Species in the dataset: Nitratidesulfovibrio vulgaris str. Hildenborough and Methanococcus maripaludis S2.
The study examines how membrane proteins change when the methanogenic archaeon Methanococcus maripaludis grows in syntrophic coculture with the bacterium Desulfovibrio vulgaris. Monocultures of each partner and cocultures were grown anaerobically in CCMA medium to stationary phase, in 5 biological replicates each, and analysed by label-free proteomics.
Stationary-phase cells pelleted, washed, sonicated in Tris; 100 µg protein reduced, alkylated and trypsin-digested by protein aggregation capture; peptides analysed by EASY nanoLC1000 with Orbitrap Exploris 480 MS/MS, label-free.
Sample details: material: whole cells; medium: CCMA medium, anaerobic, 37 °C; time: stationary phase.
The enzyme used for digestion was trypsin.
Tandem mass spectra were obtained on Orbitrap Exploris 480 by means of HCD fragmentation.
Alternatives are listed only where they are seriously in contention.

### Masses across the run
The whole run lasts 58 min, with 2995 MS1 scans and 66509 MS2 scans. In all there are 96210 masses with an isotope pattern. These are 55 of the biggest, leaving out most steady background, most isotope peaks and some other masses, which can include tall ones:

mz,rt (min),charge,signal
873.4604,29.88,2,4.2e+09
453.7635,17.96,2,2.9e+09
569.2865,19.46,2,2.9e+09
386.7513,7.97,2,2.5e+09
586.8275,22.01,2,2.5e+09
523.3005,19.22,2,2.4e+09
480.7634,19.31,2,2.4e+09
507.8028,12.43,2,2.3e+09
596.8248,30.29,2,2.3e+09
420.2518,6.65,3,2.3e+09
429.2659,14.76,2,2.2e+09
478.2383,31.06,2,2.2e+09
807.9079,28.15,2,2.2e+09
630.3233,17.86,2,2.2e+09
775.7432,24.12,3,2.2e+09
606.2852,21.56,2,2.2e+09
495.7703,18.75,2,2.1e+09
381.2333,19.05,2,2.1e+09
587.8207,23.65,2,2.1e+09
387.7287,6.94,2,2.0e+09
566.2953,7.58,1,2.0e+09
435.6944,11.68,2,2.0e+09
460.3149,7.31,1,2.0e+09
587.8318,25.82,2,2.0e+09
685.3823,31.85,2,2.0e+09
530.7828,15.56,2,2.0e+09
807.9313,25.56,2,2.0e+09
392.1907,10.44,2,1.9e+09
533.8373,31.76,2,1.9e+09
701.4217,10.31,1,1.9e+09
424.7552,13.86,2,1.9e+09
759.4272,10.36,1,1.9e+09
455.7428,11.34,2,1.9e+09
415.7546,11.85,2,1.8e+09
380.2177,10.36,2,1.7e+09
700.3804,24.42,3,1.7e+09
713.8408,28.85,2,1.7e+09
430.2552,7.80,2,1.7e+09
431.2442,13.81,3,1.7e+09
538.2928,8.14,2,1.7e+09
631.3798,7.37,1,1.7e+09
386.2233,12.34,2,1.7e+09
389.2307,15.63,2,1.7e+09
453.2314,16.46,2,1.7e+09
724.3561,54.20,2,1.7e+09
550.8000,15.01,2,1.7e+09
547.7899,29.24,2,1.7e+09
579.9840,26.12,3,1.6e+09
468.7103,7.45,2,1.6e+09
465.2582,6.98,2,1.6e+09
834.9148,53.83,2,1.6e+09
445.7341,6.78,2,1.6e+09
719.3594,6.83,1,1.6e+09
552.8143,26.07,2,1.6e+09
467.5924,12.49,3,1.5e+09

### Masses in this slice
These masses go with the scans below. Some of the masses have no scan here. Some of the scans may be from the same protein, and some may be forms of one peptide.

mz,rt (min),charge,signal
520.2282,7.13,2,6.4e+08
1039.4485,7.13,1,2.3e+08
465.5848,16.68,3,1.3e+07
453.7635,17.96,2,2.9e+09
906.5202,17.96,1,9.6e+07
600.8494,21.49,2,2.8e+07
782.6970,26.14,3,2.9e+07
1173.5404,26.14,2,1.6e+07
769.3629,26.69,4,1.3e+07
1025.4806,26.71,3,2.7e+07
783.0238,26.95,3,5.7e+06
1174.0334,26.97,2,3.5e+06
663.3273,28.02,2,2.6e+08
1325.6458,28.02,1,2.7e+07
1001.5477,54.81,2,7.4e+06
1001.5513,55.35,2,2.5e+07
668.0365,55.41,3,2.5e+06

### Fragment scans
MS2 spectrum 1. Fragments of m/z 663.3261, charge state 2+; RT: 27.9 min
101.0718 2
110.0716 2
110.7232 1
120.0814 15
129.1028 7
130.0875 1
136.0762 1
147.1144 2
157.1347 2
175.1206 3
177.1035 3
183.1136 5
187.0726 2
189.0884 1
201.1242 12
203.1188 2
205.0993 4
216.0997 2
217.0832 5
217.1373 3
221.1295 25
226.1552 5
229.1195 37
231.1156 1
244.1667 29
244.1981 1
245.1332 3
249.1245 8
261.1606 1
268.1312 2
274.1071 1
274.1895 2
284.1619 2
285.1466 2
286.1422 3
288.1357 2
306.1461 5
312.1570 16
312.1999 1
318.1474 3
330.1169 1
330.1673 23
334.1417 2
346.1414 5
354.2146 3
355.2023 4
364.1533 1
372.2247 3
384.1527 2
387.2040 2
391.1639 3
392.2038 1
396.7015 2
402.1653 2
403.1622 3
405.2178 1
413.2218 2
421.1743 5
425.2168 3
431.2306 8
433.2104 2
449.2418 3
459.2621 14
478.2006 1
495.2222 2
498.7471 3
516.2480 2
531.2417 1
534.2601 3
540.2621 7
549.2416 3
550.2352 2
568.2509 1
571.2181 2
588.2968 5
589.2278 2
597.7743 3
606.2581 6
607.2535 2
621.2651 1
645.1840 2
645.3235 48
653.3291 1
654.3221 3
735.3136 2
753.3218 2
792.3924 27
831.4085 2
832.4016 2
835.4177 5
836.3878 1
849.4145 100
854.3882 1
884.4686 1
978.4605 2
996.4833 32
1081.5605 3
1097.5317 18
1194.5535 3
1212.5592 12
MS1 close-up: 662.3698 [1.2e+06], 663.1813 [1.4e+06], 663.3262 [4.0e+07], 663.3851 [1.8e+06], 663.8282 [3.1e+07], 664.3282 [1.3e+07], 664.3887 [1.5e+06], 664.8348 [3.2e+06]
Ions assigned:
m/z 147.1144: y1
m/z 244.1667: y2
m/z 372.2247: y3
m/z 459.2621: y4
m/z 588.2968: y5
m/z 645.3235: y6
m/z 792.3924: y7
m/z 396.7015: y7++
m/z 849.4145: y8
m/z 996.4833: y9
m/z 498.7471: y9++
m/z 1097.5317: y10
m/z 1212.5592: y11
m/z 229.1195: b2
m/z 330.1673: b3
m/z 534.2601: b5
m/z 129.1028: y1-H2O
m/z 130.0875: y1-NH3
m/z 226.1552: y2-H2O
m/z 354.2146: y3-H2O
m/z 355.2023: y3-NH3
m/z 831.4085: y8-H2O
m/z 540.2621: y10-H2O++
m/z 1194.5535: y11-H2O
m/z 597.7743: y11-H2O++
m/z 312.1570: b3-H2O
m/z 516.2480: b5-H2O
m/z 201.1242: a2
m/z 654.3221: precursor-H2O++
m/z 177.1035: FG-CO internal
m/z 187.0726: GE internal
m/z 189.0884: DT-CO internal
m/z 205.0993: FG internal
m/z 216.0997: SQ internal
m/z 217.0832: DT internal
m/z 221.1295: TF-CO internal
m/z 231.1156: TF-H2O internal
m/z 249.1245: TF internal
m/z 274.1071: GES internal
m/z 288.1357: TFG-H2O internal
m/z 306.1461: TFG internal
m/z 334.1417: FGE internal
m/z 346.1414: DTF-H2O internal
m/z 364.1533: DTF internal
m/z 391.1639: GFGE internal
m/z 402.1653: GESQ internal
m/z 421.1743: DTFG internal
m/z 101.0718: immonium Q
m/z 120.0814: immonium F
Candidate: LDTFGFGESQPK
Probability correct: 99%
Source protein: OmpA family protein (DVU_1422, Q72C62, Nitratidesulfovibrio vulgaris)

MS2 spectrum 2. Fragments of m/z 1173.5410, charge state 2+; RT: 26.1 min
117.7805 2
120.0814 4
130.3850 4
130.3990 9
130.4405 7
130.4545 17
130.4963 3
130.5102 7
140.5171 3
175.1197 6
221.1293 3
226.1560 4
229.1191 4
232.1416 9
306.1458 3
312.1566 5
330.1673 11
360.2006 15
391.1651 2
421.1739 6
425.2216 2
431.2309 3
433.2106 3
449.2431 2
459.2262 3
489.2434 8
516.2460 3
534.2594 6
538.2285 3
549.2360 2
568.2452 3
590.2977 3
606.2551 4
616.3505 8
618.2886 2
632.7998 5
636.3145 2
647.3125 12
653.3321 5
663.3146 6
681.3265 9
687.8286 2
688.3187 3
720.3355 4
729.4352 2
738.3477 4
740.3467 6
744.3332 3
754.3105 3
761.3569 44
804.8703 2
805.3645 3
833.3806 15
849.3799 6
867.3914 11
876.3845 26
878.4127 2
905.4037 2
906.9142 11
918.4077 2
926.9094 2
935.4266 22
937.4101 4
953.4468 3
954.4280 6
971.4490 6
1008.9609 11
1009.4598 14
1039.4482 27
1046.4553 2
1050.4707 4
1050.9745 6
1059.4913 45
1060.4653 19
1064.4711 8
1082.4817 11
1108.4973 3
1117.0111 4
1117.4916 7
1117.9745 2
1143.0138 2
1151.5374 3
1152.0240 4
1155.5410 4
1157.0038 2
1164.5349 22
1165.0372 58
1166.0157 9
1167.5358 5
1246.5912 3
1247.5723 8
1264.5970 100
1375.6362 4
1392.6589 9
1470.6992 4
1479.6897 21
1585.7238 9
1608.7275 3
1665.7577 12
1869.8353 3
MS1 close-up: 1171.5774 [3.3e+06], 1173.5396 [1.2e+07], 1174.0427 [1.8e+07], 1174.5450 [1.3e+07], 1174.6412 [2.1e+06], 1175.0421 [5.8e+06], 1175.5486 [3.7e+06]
Relative to scan 1, this peptide measures about 1020.43 Da heavier. Recurring here: scan 1's b2, b3 and b5. Moved by the same mass: that scan's y1 to 1167.5358 (y10 here), y2 to 1264.5970 (y11 here), y3 to 1392.6589 (y12 here), y4 to 1479.6897 (y13 here), y5 to 1608.7275 (y14 here).
Ions assigned:
m/z 175.1197: y1
m/z 232.1416: y2
m/z 360.2006: y3
m/z 489.2434: y4
m/z 590.2977: y5
m/z 647.3125: y6
m/z 761.3569: y7
m/z 876.3845: y8
m/z 1039.4482: y9
m/z 1167.5358: y10
m/z 1264.5970: y11
m/z 632.7998: y11++
m/z 1392.6589: y12
m/z 1479.6897: y13
m/z 740.3467: y13++
m/z 1608.7275: y14
m/z 804.8703: y14++
m/z 1665.7577: y15
m/z 833.3806: y15++
m/z 906.9142: y16++
m/z 1869.8353: y17
m/z 935.4266: y17++
m/z 1008.9609: y18++
m/z 1059.4913: y19++
m/z 229.1191: b2
m/z 330.1673: b3
m/z 534.2594: b5
m/z 681.3265: b6
m/z 738.3477: b7
m/z 867.3914: b8
m/z 954.4280: b9
m/z 1082.4817: b10
m/z 1470.6992: b13
m/z 1585.7238: b14
m/z 744.3332: y7-NH3
m/z 1246.5912: y11-H2O
m/z 1247.5723: y11-NH3
m/z 1375.6362: y12-NH3
m/z 687.8286: y12-H2O++
m/z 688.3187: y12-NH3++
m/z 926.9094: y17-NH3++
m/z 1050.4707: y19-H2O++
m/z 1050.9745: y19-NH3++
m/z 312.1566: b3-H2O
m/z 459.2262: b4-H2O
m/z 516.2460: b5-H2O
m/z 663.3146: b6-H2O
m/z 720.3355: b7-H2O
m/z 849.3799: b8-H2O
m/z 1064.4711: b10-H2O
m/z 653.3321: a6
m/z 1164.5349: precursor-H2O++
m/z 1165.0372: precursor-NH3++
m/z 226.1560: PK internal
m/z 306.1458: TFG internal
m/z 391.1651: GFGE internal
m/z 421.1739: DTFG internal
m/z 618.2886: PKYDN internal
m/z 120.0814: immonium F
m/z 1009.4598: y18++ iso1
Candidate: LDTFGFGESQPKYDNGTEQGR
Probability correct: 99%
Source protein: OmpA family protein (DVU_1422, Q72C62, Nitratidesulfovibrio vulgaris)

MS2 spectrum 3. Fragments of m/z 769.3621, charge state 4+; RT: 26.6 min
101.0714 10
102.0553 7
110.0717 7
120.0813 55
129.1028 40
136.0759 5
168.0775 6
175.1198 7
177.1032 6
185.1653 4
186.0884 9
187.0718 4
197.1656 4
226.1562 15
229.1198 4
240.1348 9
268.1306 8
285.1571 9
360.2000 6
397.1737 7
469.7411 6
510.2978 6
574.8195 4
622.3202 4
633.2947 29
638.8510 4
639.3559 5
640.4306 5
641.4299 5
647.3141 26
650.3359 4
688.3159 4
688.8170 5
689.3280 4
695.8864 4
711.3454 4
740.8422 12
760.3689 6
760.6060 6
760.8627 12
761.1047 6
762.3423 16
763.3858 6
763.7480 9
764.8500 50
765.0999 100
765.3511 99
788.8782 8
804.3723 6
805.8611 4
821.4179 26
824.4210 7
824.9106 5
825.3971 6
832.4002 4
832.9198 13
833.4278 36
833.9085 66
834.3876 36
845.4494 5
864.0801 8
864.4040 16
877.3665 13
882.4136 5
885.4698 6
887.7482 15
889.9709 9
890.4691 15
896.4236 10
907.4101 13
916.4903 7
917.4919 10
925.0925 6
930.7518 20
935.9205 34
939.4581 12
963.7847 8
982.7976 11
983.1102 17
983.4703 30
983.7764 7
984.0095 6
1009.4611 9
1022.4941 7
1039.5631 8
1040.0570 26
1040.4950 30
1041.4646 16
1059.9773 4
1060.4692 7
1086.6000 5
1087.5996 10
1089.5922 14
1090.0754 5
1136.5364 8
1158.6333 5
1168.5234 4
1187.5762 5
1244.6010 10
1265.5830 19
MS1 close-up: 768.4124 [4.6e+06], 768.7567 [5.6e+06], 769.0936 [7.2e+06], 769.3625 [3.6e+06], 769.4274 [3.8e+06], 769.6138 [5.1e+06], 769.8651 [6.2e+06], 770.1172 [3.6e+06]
Relative to scan 2, the neutral mass is about 728.35 Da heavier. The peaks in common include scan 2's y1, y3 and y6.
Ions assigned:
m/z 175.1198: y1
m/z 360.2000: y3
m/z 647.3141: y6
m/z 762.3423: y7
m/z 877.3665: y8
m/z 1168.5234: y10
m/z 1265.5830: y11
m/z 633.2947: y11++
m/z 740.8422: y13++
m/z 907.4101: y16++
m/z 935.9205: y17++
m/z 1009.4611: y18++
m/z 1059.9773: y19++
m/z 887.7482: y24+++
m/z 963.7847: y26+++
m/z 982.7976: y27+++
m/z 186.0884: b2
m/z 285.1571: b3
m/z 688.3159: y12-H2O++
m/z 688.8170: y12-NH3++
m/z 168.0775: b2-H2O
m/z 268.1306: b3-NH3
m/z 397.1737: b4-NH3
m/z 711.3454: b7-NH3
m/z 824.4210: b8-NH3
m/z 939.4581: b9-NH3
m/z 469.7411: b9-H2O++
m/z 1040.4950: b10-NH3
m/z 1187.5762: b11-NH3
m/z 1244.6010: b12-NH3
m/z 788.8782: b15-H2O++
m/z 832.4002: b16-H2O++
m/z 896.4236: b17-H2O++
m/z 101.0714: a1
m/z 764.8500: precursor-H2O++++
m/z 765.0999: precursor-NH3++++
m/z 187.0718: GE internal
m/z 226.1562: PK internal
m/z 229.1198: VE internal
m/z 102.0553: immonium E
m/z 120.0813: immonium F
m/z 136.0759: immonium Y
m/z 765.3511: precursor-NH3++++ iso1
Candidate: QGVEASRLDTFGFGESQPKYDN(+0.98)GTEQGR
Probability correct: 99%
Source protein: OmpA family protein (DVU_1422, Q72C62, Nitratidesulfovibrio vulgaris)

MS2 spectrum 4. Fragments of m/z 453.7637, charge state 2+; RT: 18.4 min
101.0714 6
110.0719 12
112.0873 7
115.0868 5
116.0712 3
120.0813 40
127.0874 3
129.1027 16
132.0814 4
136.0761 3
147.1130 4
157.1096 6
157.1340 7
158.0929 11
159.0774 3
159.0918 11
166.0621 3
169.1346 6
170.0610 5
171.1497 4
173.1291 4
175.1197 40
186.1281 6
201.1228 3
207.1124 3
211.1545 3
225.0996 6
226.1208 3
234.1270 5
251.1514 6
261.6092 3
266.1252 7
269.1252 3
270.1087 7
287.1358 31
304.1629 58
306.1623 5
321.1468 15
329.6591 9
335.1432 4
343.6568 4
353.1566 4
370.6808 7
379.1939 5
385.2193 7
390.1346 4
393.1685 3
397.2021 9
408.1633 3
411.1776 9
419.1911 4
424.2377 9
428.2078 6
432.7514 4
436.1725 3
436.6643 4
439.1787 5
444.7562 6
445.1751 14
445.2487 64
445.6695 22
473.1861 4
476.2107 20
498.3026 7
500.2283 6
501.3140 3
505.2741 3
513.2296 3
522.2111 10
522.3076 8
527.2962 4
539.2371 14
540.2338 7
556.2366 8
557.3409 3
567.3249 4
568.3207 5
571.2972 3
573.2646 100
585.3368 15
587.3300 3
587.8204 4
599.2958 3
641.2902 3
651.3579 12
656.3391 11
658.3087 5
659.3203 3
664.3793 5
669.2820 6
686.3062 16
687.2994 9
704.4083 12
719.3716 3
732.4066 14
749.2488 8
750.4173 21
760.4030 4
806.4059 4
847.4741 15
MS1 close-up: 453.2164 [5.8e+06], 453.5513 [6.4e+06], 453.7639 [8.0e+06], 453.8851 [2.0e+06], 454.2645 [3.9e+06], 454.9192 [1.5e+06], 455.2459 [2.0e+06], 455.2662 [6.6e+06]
Ions assigned:
m/z 175.1197: y1
m/z 522.3076: y4
m/z 651.3579: y5
m/z 750.4173: y6
m/z 385.2193: b3
m/z 498.3026: b4
m/z 585.3368: b5
m/z 732.4066: b6
m/z 157.1096: y1-H2O
m/z 158.0929: y1-NH3
m/z 505.2741: y4-NH3
m/z 567.3249: b5-H2O
m/z 557.3409: a5
m/z 704.4083: a6
m/z 444.7562: precursor-H2O++
m/z 445.2487: precursor-NH3++
m/z 112.0873: immonium R-NH3
m/z 120.0813: immonium F
Candidate: RVELSFR
Probability correct: 99%
Source protein: OmpA family protein (DVU_1422, Q72C62, Nitratidesulfovibrio vulgaris)
Further peaks fit a co-eluting peptide: WSHQFVPGDER (3+), giving y2 304.1629, b3 411.1776, y3 419.1911, y4 476.2107, b4 539.2371, y5 573.2646, b5 686.3062

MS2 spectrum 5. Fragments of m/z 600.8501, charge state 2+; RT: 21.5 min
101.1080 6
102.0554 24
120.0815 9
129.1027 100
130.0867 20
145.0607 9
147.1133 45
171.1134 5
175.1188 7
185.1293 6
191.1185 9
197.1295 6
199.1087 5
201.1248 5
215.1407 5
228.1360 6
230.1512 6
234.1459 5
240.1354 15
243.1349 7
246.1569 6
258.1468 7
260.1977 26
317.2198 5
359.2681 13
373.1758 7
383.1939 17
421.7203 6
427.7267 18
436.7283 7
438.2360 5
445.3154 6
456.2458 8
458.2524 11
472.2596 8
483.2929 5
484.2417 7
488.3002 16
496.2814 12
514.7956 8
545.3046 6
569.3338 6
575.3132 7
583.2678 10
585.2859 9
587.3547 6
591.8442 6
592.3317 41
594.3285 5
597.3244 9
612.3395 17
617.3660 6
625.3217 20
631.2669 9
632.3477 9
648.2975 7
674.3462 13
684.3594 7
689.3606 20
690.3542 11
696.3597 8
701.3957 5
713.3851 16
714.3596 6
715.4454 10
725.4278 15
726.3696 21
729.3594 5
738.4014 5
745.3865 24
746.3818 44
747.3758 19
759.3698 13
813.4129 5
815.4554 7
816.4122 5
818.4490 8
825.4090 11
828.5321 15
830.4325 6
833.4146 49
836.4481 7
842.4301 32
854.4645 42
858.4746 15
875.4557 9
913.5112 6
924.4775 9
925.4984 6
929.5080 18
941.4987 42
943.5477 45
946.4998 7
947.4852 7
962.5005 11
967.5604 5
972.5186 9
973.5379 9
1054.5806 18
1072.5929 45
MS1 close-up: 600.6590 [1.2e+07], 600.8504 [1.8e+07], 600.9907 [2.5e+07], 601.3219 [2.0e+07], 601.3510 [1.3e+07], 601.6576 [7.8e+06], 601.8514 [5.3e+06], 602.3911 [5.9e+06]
Ions assigned:
m/z 147.1133: y1
m/z 260.1977: y2
m/z 359.2681: y3
m/z 715.4454: y6
m/z 828.5321: y7
m/z 943.5477: y8
m/z 1072.5929: y9
m/z 258.1468: b2
m/z 373.1758: b3
m/z 713.3851: b6
m/z 842.4301: b7
m/z 421.7203: b7++
m/z 941.4987: b8
m/z 1054.5806: b9
m/z 129.1027: y1-H2O
m/z 130.0867: y1-NH3
m/z 240.1354: b2-H2O
m/z 583.2678: b5-NH3
m/z 696.3597: b6-NH3
m/z 825.4090: b7-NH3
m/z 924.4775: b8-NH3
m/z 101.1080: a1
m/z 230.1512: a2
m/z 591.8442: precursor-H2O++
m/z 592.3317: precursor-NH3++
m/z 456.2458: DLNI internal
m/z 102.0554: immonium E
Candidate: KEDLNIEVIK
Probability correct: 99%
Source protein: Methenyltetrahydromethanopterin cyclohydrolase (mch, Q6LY02, Methanococcus maripaludis)
Further peaks fit a co-eluting peptide: KTPGVEIEISGGGSGNGIK (3+), giving y3 317.2198, b5 483.2929, b6 612.3395, y8 689.3606, b7 725.4278, y9 746.3818, y10 833.4146, b8 854.4645, y11 946.4998

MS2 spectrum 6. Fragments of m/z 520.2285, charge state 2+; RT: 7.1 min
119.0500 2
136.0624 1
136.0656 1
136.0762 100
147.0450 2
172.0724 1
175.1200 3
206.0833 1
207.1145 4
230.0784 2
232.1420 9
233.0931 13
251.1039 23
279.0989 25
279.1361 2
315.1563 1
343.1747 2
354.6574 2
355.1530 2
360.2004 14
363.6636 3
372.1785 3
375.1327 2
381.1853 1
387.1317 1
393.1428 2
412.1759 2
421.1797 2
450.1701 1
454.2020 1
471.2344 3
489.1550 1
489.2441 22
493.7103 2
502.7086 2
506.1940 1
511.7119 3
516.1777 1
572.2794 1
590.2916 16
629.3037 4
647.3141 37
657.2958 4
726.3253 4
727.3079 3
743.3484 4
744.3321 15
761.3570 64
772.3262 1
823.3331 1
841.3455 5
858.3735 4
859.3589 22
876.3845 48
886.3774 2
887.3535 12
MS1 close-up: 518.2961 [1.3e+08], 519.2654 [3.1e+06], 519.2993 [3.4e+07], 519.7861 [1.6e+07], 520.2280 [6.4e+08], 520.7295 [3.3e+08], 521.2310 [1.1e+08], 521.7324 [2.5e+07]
Relative to scan 2, this peptide measures about 1306.62 Da lighter. Shared peaks include that scan's y1, y2, y3, y4, y5, y6, y7 and y8. Shifted by that mass: that scan's b14 to 279.0989 (b2 here).
Ions assigned:
m/z 175.1200: y1
m/z 232.1420: y2
m/z 360.2004: y3
m/z 489.2441: y4
m/z 590.2916: y5
m/z 647.3141: y6
m/z 761.3570: y7
m/z 381.1853: y7++
m/z 876.3845: y8
m/z 279.0989: b2
m/z 393.1428: b3
m/z 343.1747: y3-NH3
m/z 471.2344: y4-H2O
m/z 572.2794: y5-H2O
m/z 629.3037: y6-H2O
m/z 315.1563: y6-H2O++
m/z 743.3484: y7-H2O
m/z 744.3321: y7-NH3
m/z 372.1785: y7-H2O++
m/z 858.3735: y8-H2O
m/z 859.3589: y8-NH3
m/z 375.1327: b3-H2O
m/z 251.1039: a2
m/z 511.7119: precursor-NH3++
m/z 172.0724: NG internal
m/z 230.0784: DN internal
m/z 136.0762: immonium Y
Candidate: YDNGTEQGR
Probability correct: 99%
Source protein: OmpA family protein (DVU_1422, Q72C62, Nitratidesulfovibrio vulgaris)

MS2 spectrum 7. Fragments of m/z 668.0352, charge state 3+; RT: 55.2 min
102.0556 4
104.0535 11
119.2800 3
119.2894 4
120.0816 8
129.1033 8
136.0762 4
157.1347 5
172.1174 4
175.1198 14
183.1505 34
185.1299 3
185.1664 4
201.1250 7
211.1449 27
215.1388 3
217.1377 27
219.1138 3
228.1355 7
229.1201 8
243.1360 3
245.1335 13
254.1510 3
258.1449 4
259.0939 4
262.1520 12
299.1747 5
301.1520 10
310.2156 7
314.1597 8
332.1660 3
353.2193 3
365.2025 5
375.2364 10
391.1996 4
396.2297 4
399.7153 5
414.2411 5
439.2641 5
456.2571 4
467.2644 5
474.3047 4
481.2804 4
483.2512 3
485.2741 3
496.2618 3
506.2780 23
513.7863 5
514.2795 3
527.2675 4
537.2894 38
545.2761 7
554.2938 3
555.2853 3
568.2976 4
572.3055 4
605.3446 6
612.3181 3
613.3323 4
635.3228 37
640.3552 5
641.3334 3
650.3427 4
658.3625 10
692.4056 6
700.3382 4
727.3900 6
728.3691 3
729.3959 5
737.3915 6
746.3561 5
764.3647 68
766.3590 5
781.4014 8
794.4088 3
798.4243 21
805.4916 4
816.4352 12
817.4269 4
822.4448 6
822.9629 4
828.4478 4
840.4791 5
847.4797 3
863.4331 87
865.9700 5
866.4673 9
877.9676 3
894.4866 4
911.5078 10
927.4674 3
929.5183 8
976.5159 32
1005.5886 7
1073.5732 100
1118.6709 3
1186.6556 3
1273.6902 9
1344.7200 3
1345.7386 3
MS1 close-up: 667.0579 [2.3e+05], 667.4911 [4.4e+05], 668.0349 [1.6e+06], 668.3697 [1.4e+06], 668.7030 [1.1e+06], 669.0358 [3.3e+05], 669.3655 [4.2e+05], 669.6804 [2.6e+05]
Ions assigned:
m/z 175.1198: y1
m/z 262.1520: y2
m/z 375.2364: y3
m/z 506.2780: y4
m/z 635.3228: y5
m/z 764.3647: y6
m/z 863.4331: y7
m/z 976.5159: y8
m/z 1073.5732: y9
m/z 537.2894: y9++
m/z 1186.6556: y10
m/z 1273.6902: y11
m/z 1344.7200: y12
m/z 245.1335: b2
m/z 332.1660: b3
m/z 545.2761: b5
m/z 658.3625: b6
m/z 729.3959: b7
m/z 816.4352: b8
m/z 929.5183: b9
m/z 746.3561: y6-H2O
m/z 527.2675: b5-H2O
m/z 640.3552: b6-H2O
m/z 641.3334: b6-NH3
m/z 798.4243: b8-H2O
m/z 911.5078: b9-H2O
m/z 217.1377: a2
m/z 157.1347: LA-CO internal
m/z 183.1505: LP-CO internal
m/z 185.1299: LA internal
m/z 201.1250: LS internal
m/z 211.1449: LP internal
m/z 228.1355: NL internal
m/z 229.1201: VE internal
m/z 259.0939: EE internal
m/z 299.1747: NLA internal
m/z 301.1520: SVN internal
m/z 310.2156: PIV internal
m/z 568.2976: PIVEE internal
m/z 102.0556: immonium E
m/z 104.0535: immonium M
Candidate: MLSVNLASLPIVEEMISR
Probability correct: 99%
Source protein: Methenyltetrahydromethanopterin cyclohydrolase (mch, Q6LY02, Methanococcus maripaludis)

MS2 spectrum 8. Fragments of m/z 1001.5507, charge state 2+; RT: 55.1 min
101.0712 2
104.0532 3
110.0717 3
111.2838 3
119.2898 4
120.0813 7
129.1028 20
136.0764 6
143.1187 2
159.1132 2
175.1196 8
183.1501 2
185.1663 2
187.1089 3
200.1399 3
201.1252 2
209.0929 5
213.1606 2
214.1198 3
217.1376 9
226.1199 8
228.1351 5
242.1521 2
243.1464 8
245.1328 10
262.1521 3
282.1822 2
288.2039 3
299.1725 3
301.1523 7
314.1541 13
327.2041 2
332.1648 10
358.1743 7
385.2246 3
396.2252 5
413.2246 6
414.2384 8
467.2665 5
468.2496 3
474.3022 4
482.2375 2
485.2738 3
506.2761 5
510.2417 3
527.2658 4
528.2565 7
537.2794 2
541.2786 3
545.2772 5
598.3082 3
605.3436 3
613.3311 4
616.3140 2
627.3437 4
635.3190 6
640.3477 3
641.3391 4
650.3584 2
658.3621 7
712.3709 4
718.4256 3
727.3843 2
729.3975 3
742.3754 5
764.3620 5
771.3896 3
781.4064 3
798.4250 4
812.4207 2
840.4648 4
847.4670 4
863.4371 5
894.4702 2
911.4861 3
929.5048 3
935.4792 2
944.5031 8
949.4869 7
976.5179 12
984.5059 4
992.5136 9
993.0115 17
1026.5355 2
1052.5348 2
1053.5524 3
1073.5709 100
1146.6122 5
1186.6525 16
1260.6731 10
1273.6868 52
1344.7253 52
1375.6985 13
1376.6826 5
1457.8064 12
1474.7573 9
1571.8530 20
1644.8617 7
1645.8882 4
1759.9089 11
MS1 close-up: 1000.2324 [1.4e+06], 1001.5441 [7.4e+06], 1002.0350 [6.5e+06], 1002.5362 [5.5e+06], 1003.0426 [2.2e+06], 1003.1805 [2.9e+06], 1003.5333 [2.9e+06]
Same neutral mass as scan 7, at another charge and at about the same time. The peaks in common include that scan's y5, y6, y7, y8, y9, y10, y11 and y12.
Ions assigned:
m/z 175.1196: y1
m/z 262.1521: y2
m/z 506.2761: y4
m/z 635.3190: y5
m/z 764.3620: y6
m/z 863.4371: y7
m/z 976.5179: y8
m/z 1073.5709: y9
m/z 1186.6525: y10
m/z 1273.6868: y11
m/z 1344.7253: y12
m/z 1457.8064: y13
m/z 1571.8530: y14
m/z 245.1328: b2
m/z 332.1648: b3
m/z 545.2772: b5
m/z 658.3621: b6
m/z 729.3975: b7
m/z 314.1541: b3-H2O
m/z 413.2246: b4-H2O
m/z 527.2658: b5-H2O
m/z 640.3477: b6-H2O
m/z 641.3391: b6-NH3
m/z 712.3709: b7-NH3
m/z 798.4250: b8-H2O
m/z 217.1376: a2
m/z 159.1132: SV-CO internal
m/z 185.1663: IV-CO internal
m/z 187.1089: SV internal
m/z 200.1399: NL-CO internal
m/z 201.1252: LS internal
m/z 213.1606: IV internal
m/z 214.1198: VN internal
m/z 228.1351: NL internal
m/z 299.1725: NLA internal
m/z 301.1523: SVN internal
m/z 327.2041: VNL internal
m/z 414.2384: LSVN internal
m/z 104.0532: immonium M
Candidate: MLSVNLASLPIVEEMISR
Probability correct: 99%
Source protein: Methenyltetrahydromethanopterin cyclohydrolase (mch, Q6LY02, Methanococcus maripaludis)

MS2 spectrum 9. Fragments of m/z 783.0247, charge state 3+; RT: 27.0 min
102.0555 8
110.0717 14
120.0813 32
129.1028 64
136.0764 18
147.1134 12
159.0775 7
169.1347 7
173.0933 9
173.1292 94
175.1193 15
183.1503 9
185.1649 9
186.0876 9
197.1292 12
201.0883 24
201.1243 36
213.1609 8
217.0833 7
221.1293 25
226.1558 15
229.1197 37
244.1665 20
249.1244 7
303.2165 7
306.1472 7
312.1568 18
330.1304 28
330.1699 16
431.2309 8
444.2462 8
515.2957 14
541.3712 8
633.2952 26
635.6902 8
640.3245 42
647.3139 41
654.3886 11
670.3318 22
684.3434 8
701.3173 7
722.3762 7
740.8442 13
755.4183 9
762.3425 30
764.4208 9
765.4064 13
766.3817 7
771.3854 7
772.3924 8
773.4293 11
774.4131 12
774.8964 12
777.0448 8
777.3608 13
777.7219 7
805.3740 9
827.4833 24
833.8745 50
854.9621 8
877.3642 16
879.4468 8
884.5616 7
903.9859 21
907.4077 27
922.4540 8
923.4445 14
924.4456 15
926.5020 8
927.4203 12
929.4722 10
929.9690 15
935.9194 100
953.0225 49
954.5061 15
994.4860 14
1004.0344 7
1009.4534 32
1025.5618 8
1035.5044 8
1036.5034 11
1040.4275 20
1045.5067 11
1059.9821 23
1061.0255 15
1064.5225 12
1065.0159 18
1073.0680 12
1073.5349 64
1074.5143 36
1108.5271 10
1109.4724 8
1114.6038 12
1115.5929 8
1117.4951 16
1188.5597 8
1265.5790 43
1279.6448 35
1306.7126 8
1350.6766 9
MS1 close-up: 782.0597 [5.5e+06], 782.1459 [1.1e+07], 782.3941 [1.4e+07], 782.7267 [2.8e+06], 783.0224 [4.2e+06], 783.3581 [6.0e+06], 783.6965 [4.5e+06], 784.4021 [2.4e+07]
Compared with scan 2, this peptide measures about 0.98 Da heavier. Recurring here: scan 2's b2, b3, y1 and y6. Moved by the same mass, divided by the ion's charge: scan 2's y7 to 762.3425, y8 to 877.3642, y9 to 1040.4275, y11 to 1265.5790, y11++ to 633.2952.
Ions assigned:
m/z 175.1193: y1
m/z 647.3139: y6
m/z 762.3425: y7
m/z 877.3642: y8
m/z 1040.4275: y9
m/z 1265.5790: y11
m/z 633.2952: y11++
m/z 740.8442: y13++
m/z 805.3740: y14++
m/z 833.8745: y15++
m/z 907.4077: y16++
m/z 935.9194: y17++
m/z 1009.4534: y18++
m/z 1059.9821: y19++
m/z 1117.4951: y20++
m/z 229.1197: b2
m/z 330.1699: b3
m/z 927.4203: y17-NH3++
m/z 312.1568: b3-H2O
m/z 201.1243: a2
m/z 777.3608: precursor-NH3+++
m/z 306.1472: TFG internal
m/z 102.0555: immonium E
m/z 120.0813: immonium F
m/z 136.0764: immonium Y
Candidate: LDTFGFGESQPKYDN(+0.98)GTEQGR
Probability correct: 99%
Source protein: OmpA family protein (DVU_1422, Q72C62, Nitratidesulfovibrio vulgaris)

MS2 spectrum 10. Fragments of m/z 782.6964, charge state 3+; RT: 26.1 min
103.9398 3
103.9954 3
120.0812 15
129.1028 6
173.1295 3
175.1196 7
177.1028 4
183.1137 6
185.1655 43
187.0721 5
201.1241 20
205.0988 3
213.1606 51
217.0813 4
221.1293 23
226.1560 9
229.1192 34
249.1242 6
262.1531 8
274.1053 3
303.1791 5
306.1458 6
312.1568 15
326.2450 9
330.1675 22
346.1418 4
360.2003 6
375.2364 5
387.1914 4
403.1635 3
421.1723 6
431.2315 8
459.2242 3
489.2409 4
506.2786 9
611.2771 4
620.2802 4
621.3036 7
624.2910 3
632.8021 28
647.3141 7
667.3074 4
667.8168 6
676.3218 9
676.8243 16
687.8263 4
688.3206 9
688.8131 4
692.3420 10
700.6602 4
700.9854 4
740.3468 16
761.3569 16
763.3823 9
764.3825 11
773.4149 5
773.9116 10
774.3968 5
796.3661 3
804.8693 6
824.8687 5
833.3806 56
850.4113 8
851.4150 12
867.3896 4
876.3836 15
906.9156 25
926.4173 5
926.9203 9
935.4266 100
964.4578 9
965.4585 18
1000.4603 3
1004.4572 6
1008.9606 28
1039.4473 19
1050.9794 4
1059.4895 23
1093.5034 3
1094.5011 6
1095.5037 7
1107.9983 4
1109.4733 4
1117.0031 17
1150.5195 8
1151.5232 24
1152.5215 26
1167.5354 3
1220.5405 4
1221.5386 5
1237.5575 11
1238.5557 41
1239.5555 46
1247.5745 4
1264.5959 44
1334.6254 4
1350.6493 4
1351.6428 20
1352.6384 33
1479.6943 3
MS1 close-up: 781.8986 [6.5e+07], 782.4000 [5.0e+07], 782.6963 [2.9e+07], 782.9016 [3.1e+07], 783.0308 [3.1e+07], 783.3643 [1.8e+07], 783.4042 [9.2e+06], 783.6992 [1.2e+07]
The same neutral mass as scan 2, at another charge and at about the same time. Recurring here: scan 2's y13, y13++, y14++, y15++, y16++, y17++, y18++ and y19++.
Ions assigned:
m/z 175.1196: y1
m/z 360.2003: y3
m/z 489.2409: y4
m/z 647.3141: y6
m/z 761.3569: y7
m/z 876.3836: y8
m/z 1039.4473: y9
m/z 1167.5354: y10
m/z 1264.5959: y11
m/z 632.8021: y11++
m/z 1479.6943: y13
m/z 740.3468: y13++
m/z 804.8693: y14++
m/z 833.3806: y15++
m/z 906.9156: y16++
m/z 935.4266: y17++
m/z 1008.9606: y18++
m/z 1059.4895: y19++
m/z 1117.0031: y20++
m/z 229.1192: b2
m/z 330.1675: b3
m/z 867.3896: b8
m/z 1150.5195: y10-NH3
m/z 1247.5745: y11-NH3
m/z 624.2910: y11-NH3++
m/z 687.8263: y12-H2O++
m/z 688.3206: y12-NH3++
m/z 824.8687: y15-NH3++
m/z 926.4173: y17-H2O++
m/z 926.9203: y17-NH3++
m/z 1050.9794: y19-NH3++
m/z 1107.9983: y20-H2O++
m/z 312.1568: b3-H2O
m/z 459.2242: b4-H2O
m/z 201.1241: a2
m/z 177.1028: FG-CO internal
m/z 187.0721: GE internal
m/z 205.0988: FG internal
m/z 217.0813: DT internal
m/z 221.1293: TF-CO internal
m/z 226.1560: PK internal
m/z 249.1242: TF internal
m/z 274.1053: GES internal
m/z 306.1458: TFG internal
m/z 421.1723: DTFG internal
m/z 120.0812: immonium F
Candidate: LDTFGFGESQPKYDNGTEQGR
Probability correct: 98%
Source protein: OmpA family protein (DVU_1422, Q72C62, Nitratidesulfovibrio vulgaris)
Further peaks fit a co-eluting peptide: VILSGENSAADMISR (2+), giving b2 213.1606, y2 262.1531, b3 326.2450, y3 375.2364, y4 506.2786, y5 621.3036, y6 692.3420, y7 763.3823, y8 850.4113, y9 964.4578, y10 1093.5034, y12 1237.5575

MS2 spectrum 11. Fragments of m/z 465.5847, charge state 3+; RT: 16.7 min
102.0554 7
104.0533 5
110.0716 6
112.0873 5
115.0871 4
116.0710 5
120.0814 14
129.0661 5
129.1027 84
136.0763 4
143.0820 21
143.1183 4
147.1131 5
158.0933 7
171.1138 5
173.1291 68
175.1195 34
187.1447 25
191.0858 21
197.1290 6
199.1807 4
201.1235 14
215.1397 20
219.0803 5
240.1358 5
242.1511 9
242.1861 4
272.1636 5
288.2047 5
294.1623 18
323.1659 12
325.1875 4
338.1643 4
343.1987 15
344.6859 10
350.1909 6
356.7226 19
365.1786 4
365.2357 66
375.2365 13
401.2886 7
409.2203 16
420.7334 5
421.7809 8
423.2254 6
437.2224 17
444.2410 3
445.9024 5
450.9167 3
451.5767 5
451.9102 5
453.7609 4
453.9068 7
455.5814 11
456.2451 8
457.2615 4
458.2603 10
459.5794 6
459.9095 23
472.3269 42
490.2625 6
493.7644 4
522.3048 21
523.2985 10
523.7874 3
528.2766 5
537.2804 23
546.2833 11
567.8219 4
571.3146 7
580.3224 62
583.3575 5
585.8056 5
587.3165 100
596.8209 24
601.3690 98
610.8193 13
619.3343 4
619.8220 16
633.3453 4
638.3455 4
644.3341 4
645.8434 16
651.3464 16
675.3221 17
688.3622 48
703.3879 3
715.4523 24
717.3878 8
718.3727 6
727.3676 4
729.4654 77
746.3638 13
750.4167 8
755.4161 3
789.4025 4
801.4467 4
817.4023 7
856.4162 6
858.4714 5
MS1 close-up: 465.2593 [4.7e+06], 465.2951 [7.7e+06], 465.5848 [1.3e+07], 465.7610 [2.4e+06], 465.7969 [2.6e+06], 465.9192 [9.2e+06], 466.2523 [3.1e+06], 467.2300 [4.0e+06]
Relative to scan 4, this peptide measures about 488.22 Da heavier. The peaks in common include scan 4's y1, y4, y5 and y6.
Ions assigned:
m/z 175.1195: y1
m/z 409.2203: y3
m/z 522.3048: y4
m/z 651.3464: y5
m/z 750.4167: y6
m/z 453.7609: y7++
m/z 219.0803: b2
m/z 323.1659: b5++
m/z 437.2224: b7++
m/z 493.7644: b8++
m/z 537.2804: b9++
m/z 610.8193: b10++
m/z 158.0933: y1-NH3
m/z 523.2985: y8-NH3++
m/z 580.3224: y9-NH3++
m/z 645.8434: y10-NH3++
m/z 727.3676: b6-NH3
m/z 856.4162: b7-NH3
m/z 528.2766: b9-H2O++
m/z 191.0858: a2
m/z 459.5794: precursor-H2O+++
m/z 459.9095: precursor-NH3+++
m/z 102.0554: immonium E
m/z 104.0533: immonium M
m/z 112.0873: immonium R-NH3
m/z 120.0814: immonium F
Candidate: SMNRRVELSFR
Probability correct: 99%
Source protein: OmpA family protein (DVU_1422, Q72C62, Nitratidesulfovibrio vulgaris)

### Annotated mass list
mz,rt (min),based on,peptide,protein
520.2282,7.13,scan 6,YDNGTEQGR,OmpA family protein (Q72C62)
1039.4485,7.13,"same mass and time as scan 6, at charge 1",YDNGTEQGR,OmpA family protein (Q72C62)
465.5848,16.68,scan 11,SMNRRVELSFR,OmpA family protein (Q72C62)
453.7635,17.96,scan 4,RVELSFR,OmpA family protein (Q72C62)
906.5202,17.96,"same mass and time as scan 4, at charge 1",RVELSFR,OmpA family protein (Q72C62)
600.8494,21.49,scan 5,KEDLNIEVIK,mch
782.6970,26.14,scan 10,LDTFGFGESQPKYDNGTEQGR,OmpA family protein (Q72C62)
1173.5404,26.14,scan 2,LDTFGFGESQPKYDNGTEQGR,OmpA family protein (Q72C62)
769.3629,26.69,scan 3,QGVEASRLDTFGFGESQPKYDN(+0.98)GTEQGR,OmpA family protein (Q72C62)
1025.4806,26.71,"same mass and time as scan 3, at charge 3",QGVEASRLDTFGFGESQPKYDN(+0.98)GTEQGR,OmpA family protein (Q72C62)
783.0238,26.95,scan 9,LDTFGFGESQPKYDN(+0.98)GTEQGR,OmpA family protein (Q72C62)
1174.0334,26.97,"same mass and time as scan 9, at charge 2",LDTFGFGESQPKYDN(+0.98)GTEQGR,OmpA family protein (Q72C62)
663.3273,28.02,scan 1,LDTFGFGESQPK,OmpA family protein (Q72C62)
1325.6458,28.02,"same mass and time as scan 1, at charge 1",LDTFGFGESQPK,OmpA family protein (Q72C62)
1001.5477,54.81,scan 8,MLSVNLASLPIVEEMISR,mch
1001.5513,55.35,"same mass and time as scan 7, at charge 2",MLSVNLASLPIVEEMISR,mch
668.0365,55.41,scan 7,MLSVNLASLPIVEEMISR,mch

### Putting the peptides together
- Scans 1, 2, 3, 4, 6, 9, 10 and 11: 6 peptides of OmpA family protein (DVU_1422, Q72C62, Nitratidesulfovibrio vulgaris). These scans cover residues 319-357 of its 357 residues.
- Scans 5, 7 and 8: 2 peptides of Methenyltetrahydromethanopterin cyclohydrolase (mch, Q6LY02, Methanococcus maripaludis). These scans cover residues 1-28 of its 323 residues.